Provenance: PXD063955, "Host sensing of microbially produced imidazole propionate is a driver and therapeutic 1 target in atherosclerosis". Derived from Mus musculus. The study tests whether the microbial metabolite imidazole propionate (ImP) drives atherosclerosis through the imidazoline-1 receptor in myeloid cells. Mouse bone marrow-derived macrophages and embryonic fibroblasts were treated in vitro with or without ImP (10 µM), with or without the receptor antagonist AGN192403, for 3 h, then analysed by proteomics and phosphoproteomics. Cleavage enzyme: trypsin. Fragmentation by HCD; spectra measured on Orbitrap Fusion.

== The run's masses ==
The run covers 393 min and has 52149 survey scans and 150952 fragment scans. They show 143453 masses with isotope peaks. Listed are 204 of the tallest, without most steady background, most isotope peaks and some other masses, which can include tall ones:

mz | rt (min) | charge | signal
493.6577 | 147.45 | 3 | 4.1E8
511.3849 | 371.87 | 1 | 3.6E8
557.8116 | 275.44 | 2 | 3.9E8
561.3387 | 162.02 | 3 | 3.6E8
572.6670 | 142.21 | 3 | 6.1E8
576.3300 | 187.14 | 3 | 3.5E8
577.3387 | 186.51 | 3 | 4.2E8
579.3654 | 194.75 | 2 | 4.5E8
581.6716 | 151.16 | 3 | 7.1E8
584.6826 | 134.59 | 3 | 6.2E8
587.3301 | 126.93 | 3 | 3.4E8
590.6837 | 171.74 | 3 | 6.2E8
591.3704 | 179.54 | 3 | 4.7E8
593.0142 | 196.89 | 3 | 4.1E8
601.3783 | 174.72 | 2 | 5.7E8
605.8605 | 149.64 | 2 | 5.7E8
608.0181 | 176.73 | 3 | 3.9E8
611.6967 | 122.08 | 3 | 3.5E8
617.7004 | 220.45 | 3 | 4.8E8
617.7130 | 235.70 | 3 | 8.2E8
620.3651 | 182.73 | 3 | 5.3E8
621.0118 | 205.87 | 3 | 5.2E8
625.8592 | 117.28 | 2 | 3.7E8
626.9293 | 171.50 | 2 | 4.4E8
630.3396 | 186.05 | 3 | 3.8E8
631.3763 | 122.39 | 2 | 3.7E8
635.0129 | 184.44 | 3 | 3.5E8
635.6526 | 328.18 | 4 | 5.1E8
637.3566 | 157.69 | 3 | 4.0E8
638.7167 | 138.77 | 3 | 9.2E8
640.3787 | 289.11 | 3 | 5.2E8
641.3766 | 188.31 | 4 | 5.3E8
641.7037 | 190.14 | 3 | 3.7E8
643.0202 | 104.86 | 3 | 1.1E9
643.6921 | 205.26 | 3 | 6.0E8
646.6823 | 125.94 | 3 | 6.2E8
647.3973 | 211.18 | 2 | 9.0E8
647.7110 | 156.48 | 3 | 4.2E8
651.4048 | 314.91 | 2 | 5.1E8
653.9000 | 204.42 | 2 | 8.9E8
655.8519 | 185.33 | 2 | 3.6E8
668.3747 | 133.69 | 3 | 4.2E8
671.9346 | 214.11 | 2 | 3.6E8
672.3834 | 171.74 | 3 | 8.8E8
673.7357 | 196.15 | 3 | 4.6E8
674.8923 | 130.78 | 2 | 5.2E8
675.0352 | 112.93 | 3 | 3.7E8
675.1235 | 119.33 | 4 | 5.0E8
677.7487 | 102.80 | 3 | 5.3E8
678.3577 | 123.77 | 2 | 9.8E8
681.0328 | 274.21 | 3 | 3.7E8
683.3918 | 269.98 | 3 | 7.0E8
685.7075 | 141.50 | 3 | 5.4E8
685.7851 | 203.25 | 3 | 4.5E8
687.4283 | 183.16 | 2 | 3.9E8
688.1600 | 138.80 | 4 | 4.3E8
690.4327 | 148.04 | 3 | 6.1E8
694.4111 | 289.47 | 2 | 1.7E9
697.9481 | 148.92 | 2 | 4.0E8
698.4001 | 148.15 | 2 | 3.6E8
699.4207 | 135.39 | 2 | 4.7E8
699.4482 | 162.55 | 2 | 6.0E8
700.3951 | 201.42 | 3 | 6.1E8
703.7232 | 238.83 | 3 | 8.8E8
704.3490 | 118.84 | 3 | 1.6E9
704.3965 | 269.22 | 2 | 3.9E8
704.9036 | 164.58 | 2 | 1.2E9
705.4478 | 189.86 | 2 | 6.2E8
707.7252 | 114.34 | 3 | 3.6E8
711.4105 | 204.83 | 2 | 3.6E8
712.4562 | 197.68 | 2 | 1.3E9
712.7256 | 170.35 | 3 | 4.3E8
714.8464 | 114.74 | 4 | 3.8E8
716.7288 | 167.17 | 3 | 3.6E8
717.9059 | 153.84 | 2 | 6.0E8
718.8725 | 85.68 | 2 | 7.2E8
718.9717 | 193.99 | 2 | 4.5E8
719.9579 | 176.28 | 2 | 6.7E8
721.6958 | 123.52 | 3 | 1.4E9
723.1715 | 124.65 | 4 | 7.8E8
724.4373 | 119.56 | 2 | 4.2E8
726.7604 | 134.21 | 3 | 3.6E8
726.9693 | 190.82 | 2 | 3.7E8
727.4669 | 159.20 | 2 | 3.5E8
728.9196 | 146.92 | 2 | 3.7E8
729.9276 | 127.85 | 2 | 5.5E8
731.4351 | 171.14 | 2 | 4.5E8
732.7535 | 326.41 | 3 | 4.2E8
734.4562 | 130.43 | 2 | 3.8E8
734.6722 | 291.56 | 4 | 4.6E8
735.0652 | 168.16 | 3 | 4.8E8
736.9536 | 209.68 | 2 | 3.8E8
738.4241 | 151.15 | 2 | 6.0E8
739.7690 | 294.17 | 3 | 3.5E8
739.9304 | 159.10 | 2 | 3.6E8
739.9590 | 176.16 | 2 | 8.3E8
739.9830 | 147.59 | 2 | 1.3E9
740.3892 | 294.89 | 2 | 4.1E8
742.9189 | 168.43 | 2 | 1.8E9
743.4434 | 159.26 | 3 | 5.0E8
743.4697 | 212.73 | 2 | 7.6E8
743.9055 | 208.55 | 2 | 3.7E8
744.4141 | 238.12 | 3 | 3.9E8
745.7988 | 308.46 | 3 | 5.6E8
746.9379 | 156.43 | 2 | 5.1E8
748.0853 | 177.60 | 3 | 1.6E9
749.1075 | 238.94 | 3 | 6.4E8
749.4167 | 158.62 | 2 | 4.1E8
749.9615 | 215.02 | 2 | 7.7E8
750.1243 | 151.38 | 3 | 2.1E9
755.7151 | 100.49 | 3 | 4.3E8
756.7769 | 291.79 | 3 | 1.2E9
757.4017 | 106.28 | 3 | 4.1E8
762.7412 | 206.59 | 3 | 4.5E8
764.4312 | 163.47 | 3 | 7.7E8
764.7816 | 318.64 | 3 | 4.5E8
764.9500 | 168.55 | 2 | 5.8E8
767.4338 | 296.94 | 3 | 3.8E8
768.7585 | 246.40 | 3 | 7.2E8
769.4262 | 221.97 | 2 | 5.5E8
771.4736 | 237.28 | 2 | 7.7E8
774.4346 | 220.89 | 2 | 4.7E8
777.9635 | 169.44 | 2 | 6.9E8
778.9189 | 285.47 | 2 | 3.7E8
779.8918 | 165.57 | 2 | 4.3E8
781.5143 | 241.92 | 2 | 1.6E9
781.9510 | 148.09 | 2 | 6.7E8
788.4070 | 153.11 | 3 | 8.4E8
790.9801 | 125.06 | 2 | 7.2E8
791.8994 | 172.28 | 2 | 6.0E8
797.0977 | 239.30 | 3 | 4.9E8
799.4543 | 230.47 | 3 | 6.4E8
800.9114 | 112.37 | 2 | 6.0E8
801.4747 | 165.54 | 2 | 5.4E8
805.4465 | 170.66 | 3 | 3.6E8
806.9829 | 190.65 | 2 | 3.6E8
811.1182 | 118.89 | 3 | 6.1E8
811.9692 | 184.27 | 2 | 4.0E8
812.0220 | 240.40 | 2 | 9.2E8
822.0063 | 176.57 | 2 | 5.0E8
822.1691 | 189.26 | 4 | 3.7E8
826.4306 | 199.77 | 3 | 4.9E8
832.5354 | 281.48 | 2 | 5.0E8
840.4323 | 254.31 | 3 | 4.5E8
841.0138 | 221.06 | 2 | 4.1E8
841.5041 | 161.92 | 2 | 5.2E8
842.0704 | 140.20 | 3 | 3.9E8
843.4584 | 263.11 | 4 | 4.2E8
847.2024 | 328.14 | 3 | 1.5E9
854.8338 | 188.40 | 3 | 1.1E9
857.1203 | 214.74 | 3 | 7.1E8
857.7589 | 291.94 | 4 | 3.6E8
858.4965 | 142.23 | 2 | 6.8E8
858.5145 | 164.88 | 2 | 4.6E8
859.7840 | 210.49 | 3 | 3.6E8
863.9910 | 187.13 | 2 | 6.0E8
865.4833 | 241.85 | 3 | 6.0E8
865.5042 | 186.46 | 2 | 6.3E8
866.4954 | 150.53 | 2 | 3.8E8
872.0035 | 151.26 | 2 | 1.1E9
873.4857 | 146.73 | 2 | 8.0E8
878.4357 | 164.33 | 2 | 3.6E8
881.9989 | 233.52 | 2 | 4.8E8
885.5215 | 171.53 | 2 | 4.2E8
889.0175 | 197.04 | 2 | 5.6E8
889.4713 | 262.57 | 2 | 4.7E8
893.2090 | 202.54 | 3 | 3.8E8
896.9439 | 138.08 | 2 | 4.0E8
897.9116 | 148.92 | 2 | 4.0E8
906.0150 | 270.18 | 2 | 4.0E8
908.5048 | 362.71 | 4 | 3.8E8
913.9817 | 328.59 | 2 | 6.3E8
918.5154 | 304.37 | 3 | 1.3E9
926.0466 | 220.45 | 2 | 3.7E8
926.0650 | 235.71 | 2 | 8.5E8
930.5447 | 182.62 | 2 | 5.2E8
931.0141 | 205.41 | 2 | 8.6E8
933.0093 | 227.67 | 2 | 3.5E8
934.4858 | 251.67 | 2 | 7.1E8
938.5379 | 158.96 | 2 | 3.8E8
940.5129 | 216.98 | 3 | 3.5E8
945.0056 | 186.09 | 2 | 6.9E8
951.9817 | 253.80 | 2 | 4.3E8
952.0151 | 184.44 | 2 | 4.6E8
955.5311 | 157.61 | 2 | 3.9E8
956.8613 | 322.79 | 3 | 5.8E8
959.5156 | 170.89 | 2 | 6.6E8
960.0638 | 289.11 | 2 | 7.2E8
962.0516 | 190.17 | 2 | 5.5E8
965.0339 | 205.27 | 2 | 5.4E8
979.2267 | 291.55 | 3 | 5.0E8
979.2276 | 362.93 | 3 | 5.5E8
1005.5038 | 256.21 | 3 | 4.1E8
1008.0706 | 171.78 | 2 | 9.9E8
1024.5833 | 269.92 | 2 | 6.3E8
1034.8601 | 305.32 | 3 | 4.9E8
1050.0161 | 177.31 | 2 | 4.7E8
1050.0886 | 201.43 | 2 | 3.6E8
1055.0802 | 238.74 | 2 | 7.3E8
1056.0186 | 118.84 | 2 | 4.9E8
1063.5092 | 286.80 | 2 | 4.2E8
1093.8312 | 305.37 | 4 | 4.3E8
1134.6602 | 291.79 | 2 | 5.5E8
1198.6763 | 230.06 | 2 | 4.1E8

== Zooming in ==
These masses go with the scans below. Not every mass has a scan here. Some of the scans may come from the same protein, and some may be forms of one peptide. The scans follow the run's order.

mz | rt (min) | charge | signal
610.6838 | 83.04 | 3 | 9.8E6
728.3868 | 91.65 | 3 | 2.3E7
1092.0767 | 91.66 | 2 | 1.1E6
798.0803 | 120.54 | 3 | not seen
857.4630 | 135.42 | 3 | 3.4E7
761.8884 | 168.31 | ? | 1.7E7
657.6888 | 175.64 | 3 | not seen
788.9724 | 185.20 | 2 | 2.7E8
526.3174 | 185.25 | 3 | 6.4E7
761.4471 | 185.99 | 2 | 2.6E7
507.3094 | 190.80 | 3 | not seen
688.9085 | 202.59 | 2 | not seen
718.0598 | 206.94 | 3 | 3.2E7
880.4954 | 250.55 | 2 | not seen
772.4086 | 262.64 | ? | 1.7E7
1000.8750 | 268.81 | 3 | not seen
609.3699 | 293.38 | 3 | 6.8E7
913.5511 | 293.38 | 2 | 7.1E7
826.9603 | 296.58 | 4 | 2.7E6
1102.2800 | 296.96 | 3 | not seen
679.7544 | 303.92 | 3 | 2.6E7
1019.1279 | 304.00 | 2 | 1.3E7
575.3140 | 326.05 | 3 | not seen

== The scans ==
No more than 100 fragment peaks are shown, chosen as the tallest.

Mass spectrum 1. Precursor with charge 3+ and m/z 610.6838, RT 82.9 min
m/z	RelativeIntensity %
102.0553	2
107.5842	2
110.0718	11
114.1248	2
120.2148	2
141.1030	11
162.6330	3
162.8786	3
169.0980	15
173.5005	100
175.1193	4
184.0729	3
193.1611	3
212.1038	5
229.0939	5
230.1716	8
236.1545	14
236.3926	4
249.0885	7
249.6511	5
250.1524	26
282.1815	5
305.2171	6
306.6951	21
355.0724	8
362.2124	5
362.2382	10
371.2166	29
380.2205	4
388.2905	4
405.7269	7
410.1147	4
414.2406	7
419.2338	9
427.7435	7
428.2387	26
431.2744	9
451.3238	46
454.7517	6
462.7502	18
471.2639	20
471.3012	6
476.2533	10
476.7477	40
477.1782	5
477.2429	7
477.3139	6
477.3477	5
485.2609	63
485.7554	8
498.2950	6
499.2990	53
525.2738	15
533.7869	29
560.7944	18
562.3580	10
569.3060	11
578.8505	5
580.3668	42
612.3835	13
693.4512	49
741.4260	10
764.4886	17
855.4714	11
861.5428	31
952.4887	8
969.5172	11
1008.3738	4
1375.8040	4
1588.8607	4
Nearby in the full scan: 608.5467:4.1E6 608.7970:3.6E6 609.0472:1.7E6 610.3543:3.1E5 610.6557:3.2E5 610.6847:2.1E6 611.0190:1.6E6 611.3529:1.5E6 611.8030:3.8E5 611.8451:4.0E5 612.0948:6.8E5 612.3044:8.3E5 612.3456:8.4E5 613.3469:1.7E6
Annotated peaks:
y1: 451.32
y2: 580.37
y3: 693.45
y4: 764.49
y5: 861.54
y5^2+: 431.27
b1: 362.24
b2: 499.30
b2^2+: 250.15
b3: 612.38
b3^2+: 306.70
b4: 741.43
b4^2+: 371.22
b5: 855.47
b5^2+: 428.24
b6: 969.52
b6^2+: 485.26
b7^2+: 533.79
b8^2+: 569.31
y2-H2O: 562.36
b4-H2O^2+: 362.21
b5-H2O^2+: 419.23
b6-NH3: 952.49
b6-H2O^2+: 476.25
b6-NH3^2+: 476.75
b7-NH3^2+: 525.27
b8-NH3^2+: 560.79
a2: 471.30
internal-PA-CO: 141.10
internal-PA: 169.10
internal-NP: 212.10
internal-NN: 229.09
internal-PAL: 282.18
imm E: 102.06
imm H: 110.07
whole tag: 305.22
Matches:
* [TMTpro]-GHLENNPALEK[TMTpro] [near certain, 99%]

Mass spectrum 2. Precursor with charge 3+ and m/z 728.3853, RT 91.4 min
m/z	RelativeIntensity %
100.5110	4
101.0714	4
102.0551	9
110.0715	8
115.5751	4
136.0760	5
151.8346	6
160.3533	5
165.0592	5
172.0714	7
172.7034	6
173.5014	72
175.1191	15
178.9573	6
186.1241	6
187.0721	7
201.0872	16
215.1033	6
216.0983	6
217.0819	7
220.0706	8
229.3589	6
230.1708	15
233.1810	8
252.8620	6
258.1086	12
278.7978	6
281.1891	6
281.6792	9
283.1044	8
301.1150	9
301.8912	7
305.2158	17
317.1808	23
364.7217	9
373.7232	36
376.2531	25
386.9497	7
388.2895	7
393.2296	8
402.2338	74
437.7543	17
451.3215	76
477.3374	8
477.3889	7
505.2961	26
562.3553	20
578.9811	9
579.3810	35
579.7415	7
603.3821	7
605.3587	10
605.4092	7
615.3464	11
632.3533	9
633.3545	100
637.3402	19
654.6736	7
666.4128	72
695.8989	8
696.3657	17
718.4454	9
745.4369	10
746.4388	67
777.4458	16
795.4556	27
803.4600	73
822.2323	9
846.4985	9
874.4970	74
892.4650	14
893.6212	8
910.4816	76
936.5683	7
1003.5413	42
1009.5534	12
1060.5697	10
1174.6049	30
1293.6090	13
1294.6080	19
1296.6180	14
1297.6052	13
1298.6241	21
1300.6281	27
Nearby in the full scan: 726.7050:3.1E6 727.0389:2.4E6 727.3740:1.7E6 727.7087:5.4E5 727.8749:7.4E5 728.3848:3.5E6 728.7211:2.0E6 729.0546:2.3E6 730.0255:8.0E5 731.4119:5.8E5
Annotated peaks:
y1: 451.32
y2: 579.38
y3: 666.41
y4: 795.46
y5: 910.48
y6: 1009.55
b1: 376.25
b2: 505.30
b3: 633.35
b4: 746.44
b5: 803.46
b6: 874.50
b7: 1003.54
b8: 1060.57
b9: 1174.60
y2-NH3: 562.36
y2-NH3^2+: 281.68
y4-H2O: 777.45
y5-H2O: 892.47
b3-H2O: 615.35
a3: 605.36
a4: 718.45
a6: 846.50
internal-GN: 172.07
internal-EG: 187.07
internal-AE: 201.09
internal-VD: 215.10
internal-SQ: 216.10
internal-ES: 217.08
internal-EQ: 258.11
internal-EGN-H2O: 283.10
internal-EGN: 301.12
imm Q: 101.07
imm E: 102.06
whole tag: 305.22
Matches:
* [TMTpro]-AEQLGAEGNVDESQK[TMTpro] [near certain, 99%]

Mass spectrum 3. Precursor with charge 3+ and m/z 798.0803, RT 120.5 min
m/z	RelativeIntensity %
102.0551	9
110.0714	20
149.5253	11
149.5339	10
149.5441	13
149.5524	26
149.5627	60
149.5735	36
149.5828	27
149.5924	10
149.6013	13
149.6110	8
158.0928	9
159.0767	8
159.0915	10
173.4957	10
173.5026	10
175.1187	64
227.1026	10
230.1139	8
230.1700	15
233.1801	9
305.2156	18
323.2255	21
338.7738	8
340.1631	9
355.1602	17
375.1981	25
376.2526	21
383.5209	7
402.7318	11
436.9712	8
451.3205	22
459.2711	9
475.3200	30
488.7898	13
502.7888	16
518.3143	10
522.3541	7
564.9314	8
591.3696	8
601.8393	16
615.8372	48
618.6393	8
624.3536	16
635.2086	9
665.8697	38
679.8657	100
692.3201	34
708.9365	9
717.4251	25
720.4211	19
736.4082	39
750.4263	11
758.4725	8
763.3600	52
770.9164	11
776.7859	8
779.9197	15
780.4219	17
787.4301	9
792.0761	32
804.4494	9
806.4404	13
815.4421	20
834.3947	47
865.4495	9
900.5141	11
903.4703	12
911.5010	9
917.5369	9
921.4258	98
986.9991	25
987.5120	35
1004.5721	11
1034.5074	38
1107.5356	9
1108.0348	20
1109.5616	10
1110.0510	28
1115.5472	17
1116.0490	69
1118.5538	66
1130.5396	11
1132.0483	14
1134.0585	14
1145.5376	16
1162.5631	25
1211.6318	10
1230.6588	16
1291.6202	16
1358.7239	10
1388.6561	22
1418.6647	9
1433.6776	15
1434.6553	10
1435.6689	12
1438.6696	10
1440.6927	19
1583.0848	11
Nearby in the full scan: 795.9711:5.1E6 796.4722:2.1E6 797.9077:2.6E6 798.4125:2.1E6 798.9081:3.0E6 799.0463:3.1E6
Annotated peaks:
y1: 175.12
y3: 375.20
y6: 692.32
y7: 763.36
y8: 834.39
y9: 921.43
y10: 1034.51
y11: 1162.56
y12: 1291.62
y13: 1388.66
y18^2+: 987.00
b4: 804.45
b4^2+: 402.73
b5: 917.54
b5^2+: 459.27
b6: 1004.57
b6^2+: 502.79
b8: 1230.66
b8^2+: 615.84
b9: 1358.72
b9^2+: 679.87
b10^2+: 736.41
b11^2+: 779.92
b12^2+: 815.44
b18^2+: 1109.56
y1-NH3: 158.09
y11-NH3: 1145.54
b4-NH3: 787.43
b5-NH3: 900.51
b11-H2O^2+: 770.92
b12-H2O^2+: 806.44
parent-H2O^3+: 792.08
internal-SA: 159.08
internal-PE: 227.10
internal-SAA: 230.11
internal-PEQ: 355.16
imm E: 102.06
whole tag: 305.22
b11^2+ iso1: 780.42
Matches:
* [TMTpro]-DRVEISPEQLSAASTEAER [near certain, 99%]

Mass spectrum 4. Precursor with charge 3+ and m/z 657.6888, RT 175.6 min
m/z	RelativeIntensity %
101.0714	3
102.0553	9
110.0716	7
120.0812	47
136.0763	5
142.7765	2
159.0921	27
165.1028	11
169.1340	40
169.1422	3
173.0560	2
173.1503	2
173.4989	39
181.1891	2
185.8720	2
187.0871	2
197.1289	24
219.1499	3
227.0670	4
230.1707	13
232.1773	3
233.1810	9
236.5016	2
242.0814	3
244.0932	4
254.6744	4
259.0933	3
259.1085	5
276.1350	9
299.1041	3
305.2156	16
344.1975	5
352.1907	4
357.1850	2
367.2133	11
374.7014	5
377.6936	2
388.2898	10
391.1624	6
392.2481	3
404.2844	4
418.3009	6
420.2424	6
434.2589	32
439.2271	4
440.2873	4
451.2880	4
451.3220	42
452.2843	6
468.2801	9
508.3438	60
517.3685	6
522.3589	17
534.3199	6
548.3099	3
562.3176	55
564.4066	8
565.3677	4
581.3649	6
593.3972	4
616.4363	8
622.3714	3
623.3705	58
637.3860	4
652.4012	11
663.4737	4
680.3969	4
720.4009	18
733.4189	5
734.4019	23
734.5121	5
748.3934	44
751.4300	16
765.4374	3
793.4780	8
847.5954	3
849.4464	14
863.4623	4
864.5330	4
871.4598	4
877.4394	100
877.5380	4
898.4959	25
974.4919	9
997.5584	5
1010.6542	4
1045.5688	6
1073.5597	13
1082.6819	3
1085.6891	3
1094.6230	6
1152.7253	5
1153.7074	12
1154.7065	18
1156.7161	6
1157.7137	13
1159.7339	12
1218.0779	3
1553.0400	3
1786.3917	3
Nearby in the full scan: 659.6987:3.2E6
Annotated peaks:
y1: 451.32
y2: 508.34
y2^2+: 254.67
y3: 623.37
y4: 751.43
y5: 898.50
y6: 997.56
y7: 1094.62
b1: 434.26
b2: 562.32
b3: 748.39
b4: 877.44
b5: 974.49
b6: 1073.56
y4-H2O: 733.42
y4-NH3: 734.40
y4-H2O^2+: 367.21
a2: 534.32
a3: 720.40
a4: 849.45
a6: 1045.57
internal-PV-CO: 169.13
internal-DG: 173.06
internal-PV: 197.13
internal-QD: 244.09
internal-FQ: 276.14
internal-PVF: 344.20
internal-FQD: 391.16
imm Q: 101.07
imm E: 102.06
imm F: 120.08
imm W: 159.09
whole tag: 305.22
Matches:
* [TMTpro]-EQWEPVFQDGK[TMTpro] [near certain, 99%]

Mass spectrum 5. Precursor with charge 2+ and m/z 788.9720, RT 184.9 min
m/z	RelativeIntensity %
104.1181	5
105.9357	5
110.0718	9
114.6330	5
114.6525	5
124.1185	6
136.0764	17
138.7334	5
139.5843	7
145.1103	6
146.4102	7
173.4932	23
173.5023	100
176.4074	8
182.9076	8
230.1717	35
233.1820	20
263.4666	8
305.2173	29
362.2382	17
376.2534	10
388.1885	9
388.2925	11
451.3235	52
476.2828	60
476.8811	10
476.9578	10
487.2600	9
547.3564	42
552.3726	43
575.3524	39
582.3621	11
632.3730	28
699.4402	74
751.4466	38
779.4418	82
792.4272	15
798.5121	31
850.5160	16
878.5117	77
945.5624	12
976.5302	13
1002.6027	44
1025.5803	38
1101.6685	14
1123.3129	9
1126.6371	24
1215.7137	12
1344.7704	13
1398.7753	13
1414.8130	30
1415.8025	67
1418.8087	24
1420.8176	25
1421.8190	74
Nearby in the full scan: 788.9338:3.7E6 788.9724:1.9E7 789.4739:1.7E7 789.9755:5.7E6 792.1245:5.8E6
Annotated peaks:
y1: 451.32
y2: 552.37
y3: 699.44
y4: 798.51
y6: 1002.60
y7: 1101.67
y8: 1215.71
b1: 362.24
b2: 476.28
b3: 575.35
b4: 632.37
b5: 779.44
b6: 878.51
b7: 1025.58
b8: 1126.64
a3: 547.36
a5: 751.45
a6: 850.52
whole tag: 305.22
Matches:
* [TMTpro]-GNVGFVFTK[TMTpro] [near certain, 99%]

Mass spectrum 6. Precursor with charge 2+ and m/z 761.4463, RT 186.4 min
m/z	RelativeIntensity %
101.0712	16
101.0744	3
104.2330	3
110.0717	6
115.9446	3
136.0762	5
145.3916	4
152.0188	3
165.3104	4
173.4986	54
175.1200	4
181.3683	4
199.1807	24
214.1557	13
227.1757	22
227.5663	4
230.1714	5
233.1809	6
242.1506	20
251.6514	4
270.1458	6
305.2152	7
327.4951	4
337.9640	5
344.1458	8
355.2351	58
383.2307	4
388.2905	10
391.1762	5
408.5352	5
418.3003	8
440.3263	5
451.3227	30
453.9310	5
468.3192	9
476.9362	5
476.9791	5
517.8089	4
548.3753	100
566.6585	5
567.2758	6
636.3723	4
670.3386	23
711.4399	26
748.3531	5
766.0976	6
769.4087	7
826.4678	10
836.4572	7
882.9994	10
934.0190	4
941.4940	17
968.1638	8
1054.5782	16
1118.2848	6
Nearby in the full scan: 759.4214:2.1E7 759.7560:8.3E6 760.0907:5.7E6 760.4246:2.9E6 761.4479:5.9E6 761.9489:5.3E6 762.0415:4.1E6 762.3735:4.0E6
Annotated peaks:
y1: 451.32
y2: 548.38
y3: 711.44
y4: 826.47
y5: 941.49
y6: 1054.58
b2: 227.18
b3: 355.24
b4: 468.32
a2: 199.18
a4: 440.33
internal-IQ-CO: 214.16
internal-IQ: 242.15
internal-LDD: 344.15
imm Q: 101.07
imm Y: 136.08
whole tag: 305.22
Matches:
* IIQLLDDYPK[TMTpro] [near certain, 99%]

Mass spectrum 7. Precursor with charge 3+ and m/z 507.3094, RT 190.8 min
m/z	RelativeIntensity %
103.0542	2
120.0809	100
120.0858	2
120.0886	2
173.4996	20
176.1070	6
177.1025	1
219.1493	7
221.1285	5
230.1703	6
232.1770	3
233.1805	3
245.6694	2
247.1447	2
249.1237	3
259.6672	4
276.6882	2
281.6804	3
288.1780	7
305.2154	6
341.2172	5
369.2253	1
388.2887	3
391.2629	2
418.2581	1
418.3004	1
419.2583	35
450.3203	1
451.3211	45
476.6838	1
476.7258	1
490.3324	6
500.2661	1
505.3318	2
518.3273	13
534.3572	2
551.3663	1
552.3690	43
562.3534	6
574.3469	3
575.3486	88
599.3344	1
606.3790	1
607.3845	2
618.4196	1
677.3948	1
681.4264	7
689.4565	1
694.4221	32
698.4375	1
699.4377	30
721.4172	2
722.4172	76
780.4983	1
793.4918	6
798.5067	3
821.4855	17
Relative to scan 5, the neutral mass is about 57.02 Da lighter. Recurring here: that scan's y1, y2, y3 and y4. Shifted by that mass: that scan's b2 to 419.26 (b1 here), b3 to 518.33 (b2 here), b4 to 575.35 (b3 here), b5 to 722.42 (b4 here), b6 to 821.49 (b5 here).
Annotated peaks:
y1: 451.32
y2: 552.37
y2^2+: 276.69
y3: 699.44
y4: 798.51
b1: 419.26
b2: 518.33
b3: 575.35
b4: 722.42
b5: 821.49
y2-H2O: 534.36
y3-H2O: 681.43
y3-H2O^2+: 341.22
y4-H2O: 780.50
a1: 391.26
a2: 490.33
a4: 694.42
a5: 793.49
internal-FV-CO: 219.15
internal-FT-CO: 221.13
internal-FV: 247.14
internal-FT: 249.12
imm F: 120.08
whole tag: 305.22
Matches:
* [TMTpro]-NVGFVFTK[TMTpro] [near certain, 99%]

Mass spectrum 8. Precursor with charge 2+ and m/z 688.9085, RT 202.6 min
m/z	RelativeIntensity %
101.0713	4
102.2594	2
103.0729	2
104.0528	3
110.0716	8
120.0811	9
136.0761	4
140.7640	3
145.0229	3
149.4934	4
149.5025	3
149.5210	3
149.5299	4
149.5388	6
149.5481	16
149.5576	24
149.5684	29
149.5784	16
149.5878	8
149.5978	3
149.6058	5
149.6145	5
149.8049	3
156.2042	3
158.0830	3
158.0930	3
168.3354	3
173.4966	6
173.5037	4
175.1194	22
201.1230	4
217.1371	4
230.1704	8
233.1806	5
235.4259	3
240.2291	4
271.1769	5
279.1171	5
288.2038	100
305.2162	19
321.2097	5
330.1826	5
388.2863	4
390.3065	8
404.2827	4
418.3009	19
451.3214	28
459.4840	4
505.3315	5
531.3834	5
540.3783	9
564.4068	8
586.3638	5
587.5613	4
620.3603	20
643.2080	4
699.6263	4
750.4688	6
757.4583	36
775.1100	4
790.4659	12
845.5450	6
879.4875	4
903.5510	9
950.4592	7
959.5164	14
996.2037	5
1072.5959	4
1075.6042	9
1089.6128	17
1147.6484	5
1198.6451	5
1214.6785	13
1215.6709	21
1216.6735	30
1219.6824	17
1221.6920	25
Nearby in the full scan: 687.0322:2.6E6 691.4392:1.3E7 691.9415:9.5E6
Annotated peaks:
y1: 175.12
y2: 288.20
y7: 757.46
y9: 959.52
b1: 418.30
b2: 505.33
b3: 620.36
b5: 790.47
b6: 903.55
b8: 1089.61
y1-NH3: 158.09
y2-NH3: 271.18
a1: 390.31
whole tag: 305.22
Matches:
* [TMTpro]-ISDIGLADLR [near certain, 99%]

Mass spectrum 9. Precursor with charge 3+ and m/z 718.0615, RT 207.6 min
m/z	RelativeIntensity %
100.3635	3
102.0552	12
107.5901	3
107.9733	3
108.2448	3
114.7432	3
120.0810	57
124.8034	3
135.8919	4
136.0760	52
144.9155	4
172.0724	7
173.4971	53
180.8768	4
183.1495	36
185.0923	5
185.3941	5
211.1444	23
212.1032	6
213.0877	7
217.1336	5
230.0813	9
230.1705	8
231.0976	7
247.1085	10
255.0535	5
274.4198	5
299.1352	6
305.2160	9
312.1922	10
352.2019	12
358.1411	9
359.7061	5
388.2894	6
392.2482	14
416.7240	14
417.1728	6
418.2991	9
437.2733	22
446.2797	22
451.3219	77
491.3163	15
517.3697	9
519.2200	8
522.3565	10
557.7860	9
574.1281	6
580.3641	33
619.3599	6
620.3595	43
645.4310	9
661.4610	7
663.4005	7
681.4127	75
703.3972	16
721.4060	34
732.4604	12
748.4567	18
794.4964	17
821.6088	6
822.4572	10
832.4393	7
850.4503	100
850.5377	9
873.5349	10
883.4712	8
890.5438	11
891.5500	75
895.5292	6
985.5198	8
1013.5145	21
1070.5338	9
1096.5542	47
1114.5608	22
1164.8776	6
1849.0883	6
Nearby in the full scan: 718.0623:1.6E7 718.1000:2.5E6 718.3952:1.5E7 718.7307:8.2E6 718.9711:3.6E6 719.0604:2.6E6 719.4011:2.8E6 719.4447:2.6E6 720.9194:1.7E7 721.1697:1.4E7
Annotated peaks:
y1: 451.32
y2: 580.36
y3: 681.41
y4: 794.50
y5: 891.55
y5^2+: 446.28
b1: 392.25
b2: 491.32
b3: 620.36
b4: 721.41
b5: 850.45
b6: 1013.51
b7: 1114.56
y3-H2O: 663.40
y5-H2O: 873.53
y5-H2O^2+: 437.27
b4-H2O: 703.40
b5-H2O: 832.44
b7-H2O: 1096.55
a5: 822.46
a6: 985.52
internal-PL-CO: 183.15
internal-PL: 211.14
internal-ET-H2O: 213.09
internal-ET: 231.10
internal-PLT: 312.19
imm E: 102.06
imm F: 120.08
imm Y: 136.08
whole tag: 305.22
Matches:
* [TMTpro]-SVETEYTFPLTEK[TMTpro] [near certain, 99%]

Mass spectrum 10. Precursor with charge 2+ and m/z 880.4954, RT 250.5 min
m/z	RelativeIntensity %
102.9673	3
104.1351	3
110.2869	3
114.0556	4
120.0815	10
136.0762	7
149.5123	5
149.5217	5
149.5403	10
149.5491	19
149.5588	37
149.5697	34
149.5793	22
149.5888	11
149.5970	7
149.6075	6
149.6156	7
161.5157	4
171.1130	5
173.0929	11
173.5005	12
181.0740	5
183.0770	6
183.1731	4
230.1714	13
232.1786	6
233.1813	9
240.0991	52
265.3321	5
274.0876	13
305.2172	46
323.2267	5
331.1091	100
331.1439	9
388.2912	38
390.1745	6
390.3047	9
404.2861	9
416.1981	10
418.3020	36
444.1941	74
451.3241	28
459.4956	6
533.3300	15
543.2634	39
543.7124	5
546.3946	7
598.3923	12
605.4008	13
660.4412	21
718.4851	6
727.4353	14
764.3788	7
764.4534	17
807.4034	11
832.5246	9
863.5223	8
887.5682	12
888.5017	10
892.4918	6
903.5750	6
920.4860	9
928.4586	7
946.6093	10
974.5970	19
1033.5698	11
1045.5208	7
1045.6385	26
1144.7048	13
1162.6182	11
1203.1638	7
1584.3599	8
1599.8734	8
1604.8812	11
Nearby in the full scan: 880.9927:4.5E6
Annotated peaks:
y1: 451.32
y2: 598.39
y3: 727.44
b1: 418.30
b2: 533.33
b4: 807.40
b5: 920.49
b6: 1033.57
b7: 1162.62
a1: 390.30
a5: 892.49
imm F: 120.08
whole tag: 305.22
Matches:
* [TMTpro]-IDC[Carbamidomethyl]NLLEFK[TMTpro] [very likely, 90%]

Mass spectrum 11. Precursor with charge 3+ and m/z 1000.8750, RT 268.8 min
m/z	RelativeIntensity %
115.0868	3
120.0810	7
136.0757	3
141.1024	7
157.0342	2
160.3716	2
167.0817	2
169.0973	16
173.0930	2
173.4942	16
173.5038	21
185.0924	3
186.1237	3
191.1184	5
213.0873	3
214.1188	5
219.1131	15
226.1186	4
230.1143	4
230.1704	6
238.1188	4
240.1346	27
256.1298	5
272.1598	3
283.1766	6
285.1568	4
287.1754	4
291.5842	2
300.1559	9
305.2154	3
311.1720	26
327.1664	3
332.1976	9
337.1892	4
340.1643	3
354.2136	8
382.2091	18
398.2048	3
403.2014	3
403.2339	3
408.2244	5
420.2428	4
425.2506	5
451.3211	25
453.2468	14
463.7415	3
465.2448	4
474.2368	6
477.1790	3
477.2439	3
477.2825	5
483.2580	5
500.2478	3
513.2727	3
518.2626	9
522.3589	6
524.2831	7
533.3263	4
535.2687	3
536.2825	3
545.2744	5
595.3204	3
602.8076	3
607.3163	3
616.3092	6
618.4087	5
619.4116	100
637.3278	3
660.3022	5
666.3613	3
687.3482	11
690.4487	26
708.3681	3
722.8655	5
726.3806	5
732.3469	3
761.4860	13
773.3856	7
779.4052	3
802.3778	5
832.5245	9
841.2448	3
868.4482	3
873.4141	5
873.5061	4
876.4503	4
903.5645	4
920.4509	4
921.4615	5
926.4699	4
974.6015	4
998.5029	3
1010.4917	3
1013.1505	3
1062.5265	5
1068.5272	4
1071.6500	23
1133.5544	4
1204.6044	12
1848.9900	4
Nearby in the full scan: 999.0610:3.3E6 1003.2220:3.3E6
Annotated peaks:
y1: 451.32
y2: 522.36
y3: 619.41
y4: 690.45
y5: 761.49
y6: 832.52
y7: 903.56
y8: 974.60
y9: 1071.65
b2: 219.11
b3: 332.20
b4: 403.23
b5: 518.26
b8: 773.39
b9: 920.45
b11: 1062.53
b13: 1204.60
b5-H2O: 500.25
a2: 191.12
internal-AP-CO: 141.10
internal-PS-H2O: 167.08
internal-AP: 169.10
internal-AT: 173.09
internal-PS: 185.09
internal-DP: 213.09
internal-AAA: 214.12
internal-PSA-H2O: 238.12
internal-AAP: 240.13
internal-PSA: 256.13
internal-AAAA: 285.16
internal-LAD: 300.16
internal-AAAP: 311.17
internal-PAAAA: 382.21
internal-PSAF: 403.20
internal-PAAAAA: 453.25
internal-PSAFA: 474.24
internal-PAAAAT: 483.26
internal-PSAFAA: 545.27
imm F: 120.08
whole tag: 305.22
b9 iso1: 921.46
Matches:
* AFLADPSAFAAAAPAAAATTAAPAAAAAPAK[TMTpro] [near certain, 99%]

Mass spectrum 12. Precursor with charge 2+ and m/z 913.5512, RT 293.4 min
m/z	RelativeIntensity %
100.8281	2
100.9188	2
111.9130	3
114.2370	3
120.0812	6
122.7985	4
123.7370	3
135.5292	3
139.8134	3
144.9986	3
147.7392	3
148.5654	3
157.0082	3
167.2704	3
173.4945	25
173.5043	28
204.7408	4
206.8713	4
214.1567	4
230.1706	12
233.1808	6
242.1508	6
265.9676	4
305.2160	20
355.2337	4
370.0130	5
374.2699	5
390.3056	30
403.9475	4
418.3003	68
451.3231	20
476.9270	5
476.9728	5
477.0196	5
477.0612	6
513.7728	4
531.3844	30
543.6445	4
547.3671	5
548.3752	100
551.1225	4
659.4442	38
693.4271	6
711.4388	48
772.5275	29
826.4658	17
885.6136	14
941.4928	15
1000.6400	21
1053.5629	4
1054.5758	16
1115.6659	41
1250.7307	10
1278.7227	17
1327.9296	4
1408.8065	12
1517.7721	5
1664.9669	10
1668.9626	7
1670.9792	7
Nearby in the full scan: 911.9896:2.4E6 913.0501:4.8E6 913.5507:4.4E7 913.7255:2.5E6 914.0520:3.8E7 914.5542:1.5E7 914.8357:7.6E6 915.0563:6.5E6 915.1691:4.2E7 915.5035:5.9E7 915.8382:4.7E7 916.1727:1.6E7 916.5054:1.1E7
Relative to scan 6, this peptide measures about 304.21 Da heavier. Recurring here: that scan's y1, y2, y3, y4, y5 and y6. Moved by the same mass: that scan's b2 to 531.38, b3 to 659.44, b4 to 772.53.
Annotated peaks:
y1: 451.32
y2: 548.38
y3: 711.44
y4: 826.47
y5: 941.49
y6: 1054.58
y9: 1408.81
b1: 418.30
b2: 531.38
b3: 659.44
b4: 772.53
b5: 885.61
b6: 1000.64
b7: 1115.67
b8: 1278.72
y3-H2O: 693.43
a1: 390.31
a8: 1250.73
internal-IQ-CO: 214.16
internal-IQ: 242.15
internal-IQL: 355.23
whole tag: 305.22
Matches:
* [TMTpro]-IIQLLDDYPK[TMTpro] [near certain, 99%]

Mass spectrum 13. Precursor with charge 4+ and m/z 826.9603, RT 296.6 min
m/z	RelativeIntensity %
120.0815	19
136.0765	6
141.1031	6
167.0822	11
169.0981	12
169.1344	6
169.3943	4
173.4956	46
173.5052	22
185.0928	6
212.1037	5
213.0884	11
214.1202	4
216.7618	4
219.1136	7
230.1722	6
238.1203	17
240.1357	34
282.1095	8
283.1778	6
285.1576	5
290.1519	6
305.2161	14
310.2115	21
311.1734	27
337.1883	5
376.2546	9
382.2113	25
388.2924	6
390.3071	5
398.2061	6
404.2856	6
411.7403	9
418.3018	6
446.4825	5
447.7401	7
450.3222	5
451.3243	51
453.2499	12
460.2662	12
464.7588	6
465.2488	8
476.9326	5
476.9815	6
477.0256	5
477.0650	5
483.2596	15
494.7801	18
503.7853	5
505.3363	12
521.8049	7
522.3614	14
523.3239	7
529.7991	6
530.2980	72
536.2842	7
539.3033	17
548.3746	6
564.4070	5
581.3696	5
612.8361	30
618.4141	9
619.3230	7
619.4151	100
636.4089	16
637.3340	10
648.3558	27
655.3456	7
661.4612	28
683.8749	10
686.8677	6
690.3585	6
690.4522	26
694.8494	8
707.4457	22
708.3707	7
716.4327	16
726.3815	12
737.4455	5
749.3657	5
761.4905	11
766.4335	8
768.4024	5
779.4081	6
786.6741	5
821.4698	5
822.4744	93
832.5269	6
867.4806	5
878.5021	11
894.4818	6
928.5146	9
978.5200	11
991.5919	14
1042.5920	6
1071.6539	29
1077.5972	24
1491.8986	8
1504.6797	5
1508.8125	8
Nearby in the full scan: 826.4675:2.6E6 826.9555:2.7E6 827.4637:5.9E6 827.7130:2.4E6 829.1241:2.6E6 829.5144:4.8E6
Relative to scan 11, this peptide measures about 304.21 Da heavier. Recurring here: scan 11's y1, y2, y3, y4, y5, y6 and y9. Moved by the same mass: scan 11's b2 to 523.32, b3 to 636.41, b4 to 707.45, b5 to 822.47, b8 to 1077.60.
Annotated peaks:
y1: 451.32
y2: 522.36
y3: 619.42
y3^2+: 310.21
y4: 690.45
y5: 761.49
y6: 832.53
y9: 1071.65
b1: 376.25
b2: 523.32
b3: 636.41
b4: 707.45
b5: 822.47
b8: 1077.60
b13: 1508.81
y2-NH3: 505.34
internal-AAA: 214.12
internal-AAP: 240.14
internal-AAAA: 285.16
internal-AFA: 290.15
internal-AAAP: 311.17
internal-PAAAA: 382.21
internal-PAAAAA: 453.25
internal-PAAAAT: 483.26
imm F: 120.08
whole tag: 305.22
Matches:
* [TMTpro]-AFLADPSAFAAAAPAAAATTAAPAAAAAPAK[TMTpro] [very likely, 90%]
Probably co-isolated: [TMTpro]-VTPNPDLLDLVQTADEK[TMTpro], charge 3, m/z 826.13; its peaks: b4 716.43, y4 766.43, y5 867.48, b6 928.51

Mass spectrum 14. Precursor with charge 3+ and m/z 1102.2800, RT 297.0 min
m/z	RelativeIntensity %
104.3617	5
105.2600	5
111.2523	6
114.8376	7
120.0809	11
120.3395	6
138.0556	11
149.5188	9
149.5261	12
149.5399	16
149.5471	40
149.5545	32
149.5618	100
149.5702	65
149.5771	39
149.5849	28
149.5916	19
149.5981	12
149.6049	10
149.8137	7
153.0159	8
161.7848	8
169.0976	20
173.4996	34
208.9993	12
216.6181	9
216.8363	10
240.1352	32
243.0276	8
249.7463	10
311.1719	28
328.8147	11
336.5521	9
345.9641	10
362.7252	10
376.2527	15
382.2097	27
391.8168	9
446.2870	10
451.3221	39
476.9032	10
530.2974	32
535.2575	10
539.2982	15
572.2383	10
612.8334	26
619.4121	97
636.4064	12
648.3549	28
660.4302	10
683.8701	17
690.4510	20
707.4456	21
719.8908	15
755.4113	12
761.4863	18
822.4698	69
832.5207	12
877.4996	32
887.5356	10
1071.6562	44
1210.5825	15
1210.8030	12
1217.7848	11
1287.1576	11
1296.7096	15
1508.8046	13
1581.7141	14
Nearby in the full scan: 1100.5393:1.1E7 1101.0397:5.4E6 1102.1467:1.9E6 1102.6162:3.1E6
Same neutral mass as scan 13, at another charge and at about the same time. Recurring here: that scan's b5, b13, y1, y3, y4, y5, y6 and y9.
Annotated peaks:
y1: 451.32
y3: 619.41
y4: 690.45
y5: 761.49
y6: 832.52
y9: 1071.66
b1: 376.25
b3: 636.41
b4: 707.45
b5: 822.47
b13: 1508.80
internal-AAP: 240.14
internal-AAAP: 311.17
internal-PAAAA: 382.21
imm F: 120.08
Matches:
* [TMTpro]-AFLADPSAFAAAAPAAAATTAAPAAAAAPAK[TMTpro] [very likely, 90%]

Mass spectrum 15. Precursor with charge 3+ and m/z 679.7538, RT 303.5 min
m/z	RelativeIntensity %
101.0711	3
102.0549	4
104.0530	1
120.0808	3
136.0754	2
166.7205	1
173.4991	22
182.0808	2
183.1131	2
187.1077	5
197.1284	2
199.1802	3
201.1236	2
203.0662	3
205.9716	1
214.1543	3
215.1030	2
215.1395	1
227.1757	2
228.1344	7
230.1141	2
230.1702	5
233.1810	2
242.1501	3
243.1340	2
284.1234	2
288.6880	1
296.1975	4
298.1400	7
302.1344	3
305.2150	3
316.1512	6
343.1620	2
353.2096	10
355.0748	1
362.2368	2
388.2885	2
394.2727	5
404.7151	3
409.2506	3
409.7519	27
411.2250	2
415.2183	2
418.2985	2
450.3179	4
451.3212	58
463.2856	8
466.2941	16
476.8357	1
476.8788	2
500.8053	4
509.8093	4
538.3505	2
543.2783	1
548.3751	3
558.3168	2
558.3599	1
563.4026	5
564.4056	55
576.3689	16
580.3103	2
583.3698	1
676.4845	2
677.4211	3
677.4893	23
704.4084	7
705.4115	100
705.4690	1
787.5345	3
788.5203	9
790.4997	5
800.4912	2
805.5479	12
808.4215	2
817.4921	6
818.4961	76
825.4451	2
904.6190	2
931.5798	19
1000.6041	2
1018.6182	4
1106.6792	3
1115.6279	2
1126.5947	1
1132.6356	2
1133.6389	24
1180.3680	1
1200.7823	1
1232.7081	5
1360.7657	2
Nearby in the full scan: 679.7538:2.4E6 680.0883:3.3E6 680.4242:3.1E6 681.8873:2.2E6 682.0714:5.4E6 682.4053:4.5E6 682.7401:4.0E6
Annotated peaks:
y1: 451.32
y2: 564.41
y3: 677.49
y4: 805.55
y5: 904.62
y7: 1106.68
b1: 362.24
b2: 463.29
b3: 576.37
b4: 705.41
b5: 818.50
b6: 931.58
b7: 1018.62
b8: 1133.64
b9: 1232.71
b10: 1360.77
y4-H2O: 787.53
y4-NH3: 788.52
b3-H2O: 558.36
b5-H2O: 800.49
b7-H2O: 1000.60
b8-H2O: 1115.63
a3: 548.38
a4: 677.42
a5: 790.50
internal-LS-H2O: 183.11
internal-DV-CO: 187.11
internal-TI-H2O: 197.13
internal-IL-CO: 199.18
internal-LS: 201.12
internal-SD: 203.07
internal-QL-CO: 214.15
internal-DV: 215.10
internal-TI: 215.14
internal-IL: 227.18
internal-VQ: 228.13
internal-QL: 242.15
internal-IE: 243.13
internal-SDV-H2O: 284.12
internal-LSD-H2O: 298.14
internal-SDV: 302.13
internal-LSD: 316.15
internal-DVQ: 343.16
internal-LSDV: 415.22
imm Q: 101.07
imm E: 102.05
whole tag: 305.22
Matches:
* [TMTpro]-GTIEILSDVQLIK[TMTpro] [near certain, 99%]

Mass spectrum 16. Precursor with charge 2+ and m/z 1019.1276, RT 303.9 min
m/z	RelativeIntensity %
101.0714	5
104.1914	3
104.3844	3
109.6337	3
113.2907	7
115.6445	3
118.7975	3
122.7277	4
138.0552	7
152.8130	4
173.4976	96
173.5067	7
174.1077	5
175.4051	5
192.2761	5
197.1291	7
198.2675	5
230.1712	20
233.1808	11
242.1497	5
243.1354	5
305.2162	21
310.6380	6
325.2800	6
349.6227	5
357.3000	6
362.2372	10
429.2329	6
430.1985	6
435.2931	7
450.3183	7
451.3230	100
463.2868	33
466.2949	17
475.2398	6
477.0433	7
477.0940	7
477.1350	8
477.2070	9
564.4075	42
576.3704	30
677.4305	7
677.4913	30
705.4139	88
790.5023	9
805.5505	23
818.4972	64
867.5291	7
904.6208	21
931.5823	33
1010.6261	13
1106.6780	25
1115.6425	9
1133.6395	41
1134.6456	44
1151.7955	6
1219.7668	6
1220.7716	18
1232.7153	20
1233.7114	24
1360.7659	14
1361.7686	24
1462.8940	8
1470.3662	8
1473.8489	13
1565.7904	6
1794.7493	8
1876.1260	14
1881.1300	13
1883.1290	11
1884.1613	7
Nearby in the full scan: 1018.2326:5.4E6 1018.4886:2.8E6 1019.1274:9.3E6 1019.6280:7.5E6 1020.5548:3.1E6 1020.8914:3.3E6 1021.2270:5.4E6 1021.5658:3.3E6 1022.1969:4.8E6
Same neutral mass as scan 15, in a different charge state and at about the same time. Recurring here: scan 15's b9, b10, y1, y2, y3, y4, y5 and y7.
Annotated peaks:
y1: 451.32
y2: 564.41
y3: 677.49
y4: 805.55
y5: 904.62
y7: 1106.68
y8: 1219.77
b1: 362.24
b2: 463.29
b3: 576.37
b4: 705.41
b5: 818.50
b6: 931.58
b8: 1133.64
b9: 1232.72
b10: 1360.77
b11: 1473.85
b8-H2O: 1115.64
a2: 435.29
a5: 790.50
parent-NH3^2+: 1010.63
internal-QL: 242.15
internal-IE: 243.14
internal-ILSD: 429.23
internal-SDVQ: 430.20
imm Q: 101.07
whole tag: 305.22
b8 iso1: 1134.65
b9 iso1: 1233.71
Matches:
* [TMTpro]-GTIEILSDVQLIK[TMTpro] [near certain, 99%]

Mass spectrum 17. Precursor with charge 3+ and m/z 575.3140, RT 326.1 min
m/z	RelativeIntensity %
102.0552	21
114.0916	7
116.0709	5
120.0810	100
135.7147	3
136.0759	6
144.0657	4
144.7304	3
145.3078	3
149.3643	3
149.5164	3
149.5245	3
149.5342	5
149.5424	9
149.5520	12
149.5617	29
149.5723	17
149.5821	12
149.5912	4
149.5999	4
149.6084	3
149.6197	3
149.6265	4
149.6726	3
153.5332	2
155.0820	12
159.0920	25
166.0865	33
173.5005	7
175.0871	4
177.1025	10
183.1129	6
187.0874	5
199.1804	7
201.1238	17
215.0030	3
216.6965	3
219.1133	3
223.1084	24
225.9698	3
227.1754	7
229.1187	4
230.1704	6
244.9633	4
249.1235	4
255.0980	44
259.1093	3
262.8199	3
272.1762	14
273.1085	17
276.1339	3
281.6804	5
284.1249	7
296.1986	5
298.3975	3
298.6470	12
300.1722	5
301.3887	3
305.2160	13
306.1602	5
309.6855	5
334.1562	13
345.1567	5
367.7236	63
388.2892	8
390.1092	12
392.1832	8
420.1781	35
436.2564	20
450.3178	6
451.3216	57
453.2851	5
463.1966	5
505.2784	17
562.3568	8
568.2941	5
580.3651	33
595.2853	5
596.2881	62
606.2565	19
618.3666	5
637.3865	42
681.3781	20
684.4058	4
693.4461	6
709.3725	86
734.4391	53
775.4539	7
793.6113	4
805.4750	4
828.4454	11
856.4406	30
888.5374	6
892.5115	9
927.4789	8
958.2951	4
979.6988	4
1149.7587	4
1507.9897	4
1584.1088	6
Annotated peaks:
y1: 451.32
y2: 580.37
y3: 637.39
y4: 734.44
y4^2+: 367.72
y5: 805.48
y6: 892.51
b1: 144.07
b2: 273.11
b3: 420.18
b4: 606.26
y2-H2O: 562.36
y2-H2O^2+: 281.68
b2-H2O: 255.10
a1: 116.07
a3: 392.18
internal-PG: 155.08
internal-IS-H2O: 183.11
internal-LI-CO: 199.18
internal-IS: 201.12
internal-LI: 227.18
internal-WL-CO: 272.18
internal-PGE: 284.12
internal-WL: 300.17
internal-FW-CO: 306.16
internal-FW: 334.16
internal-EFW: 463.20
imm E: 102.06
imm F: 120.08
imm W: 159.09
whole tag: 305.22
Matches:
* [Acetyl]-TEFWLISAPGEK[TMTpro] [near certain, 99%]

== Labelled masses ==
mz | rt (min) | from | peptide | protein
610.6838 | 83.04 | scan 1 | [TMTpro]-GHLENNPALEK[TMTpro] | Rplp0
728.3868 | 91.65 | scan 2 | [TMTpro]-AEQLGAEGNVDESQK[TMTpro] | Luc7l
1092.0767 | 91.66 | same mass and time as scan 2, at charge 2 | [TMTpro]-AEQLGAEGNVDESQK[TMTpro] | Luc7l
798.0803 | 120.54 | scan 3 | [TMTpro]-DRVEISPEQLSAASTEAER | Brcc3
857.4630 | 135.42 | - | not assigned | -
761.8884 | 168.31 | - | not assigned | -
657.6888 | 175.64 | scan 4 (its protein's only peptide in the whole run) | [TMTpro]-EQWEPVFQDGK[TMTpro] | Frg1 (rests on one peptide)
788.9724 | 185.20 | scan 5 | [TMTpro]-GNVGFVFTK[TMTpro] | Rplp0
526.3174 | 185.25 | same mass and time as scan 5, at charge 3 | [TMTpro]-GNVGFVFTK[TMTpro] | Rplp0
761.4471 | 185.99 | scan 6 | IIQLLDDYPK[TMTpro] | Rplp0
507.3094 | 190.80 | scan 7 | [TMTpro]-NVGFVFTK[TMTpro] | Rplp0
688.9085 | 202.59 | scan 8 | [TMTpro]-ISDIGLADLR | Abcc5
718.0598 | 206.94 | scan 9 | [TMTpro]-SVETEYTFPLTEK[TMTpro] | Rplp0
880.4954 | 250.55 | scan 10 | [TMTpro]-IDC[Carbamidomethyl]NLLEFK[TMTpro] | Atp6v1c1
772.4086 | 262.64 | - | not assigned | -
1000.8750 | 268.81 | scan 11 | AFLADPSAFAAAAPAAAATTAAPAAAAAPAK[TMTpro] | Rplp0
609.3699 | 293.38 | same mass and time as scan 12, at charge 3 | [TMTpro]-IIQLLDDYPK[TMTpro] | Rplp0
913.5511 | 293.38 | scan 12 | [TMTpro]-IIQLLDDYPK[TMTpro] | Rplp0
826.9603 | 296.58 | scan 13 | [TMTpro]-AFLADPSAFAAAAPAAAATTAAPAAAAAPAK[TMTpro] | Rplp0
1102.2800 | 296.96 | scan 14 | [TMTpro]-AFLADPSAFAAAAPAAAATTAAPAAAAAPAK[TMTpro] | Rplp0
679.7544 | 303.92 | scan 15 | [TMTpro]-GTIEILSDVQLIK[TMTpro] | Rplp0
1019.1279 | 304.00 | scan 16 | [TMTpro]-GTIEILSDVQLIK[TMTpro] | Rplp0
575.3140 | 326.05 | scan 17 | [Acetyl]-TEFWLISAPGEK[TMTpro] | Atp6v1c1

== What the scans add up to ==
- Scans 1, 5, 6, 7, 9, 11, 12, 13, 14, 15 and 16: 7 peptides of Large ribosomal subunit protein uL10 (Rplp0, P14869). These scans cover residues 17-26, 67-77, 84-92, 150-162, 252-264 and 267-297 of its 317 residues.
- Scans 10 and 17: 2 peptides of V-type proton ATPase subunit C 1 (Atp6v1c1, Q9Z1G3). These scans cover residues 2-13 and 374-382 of its 382 residues.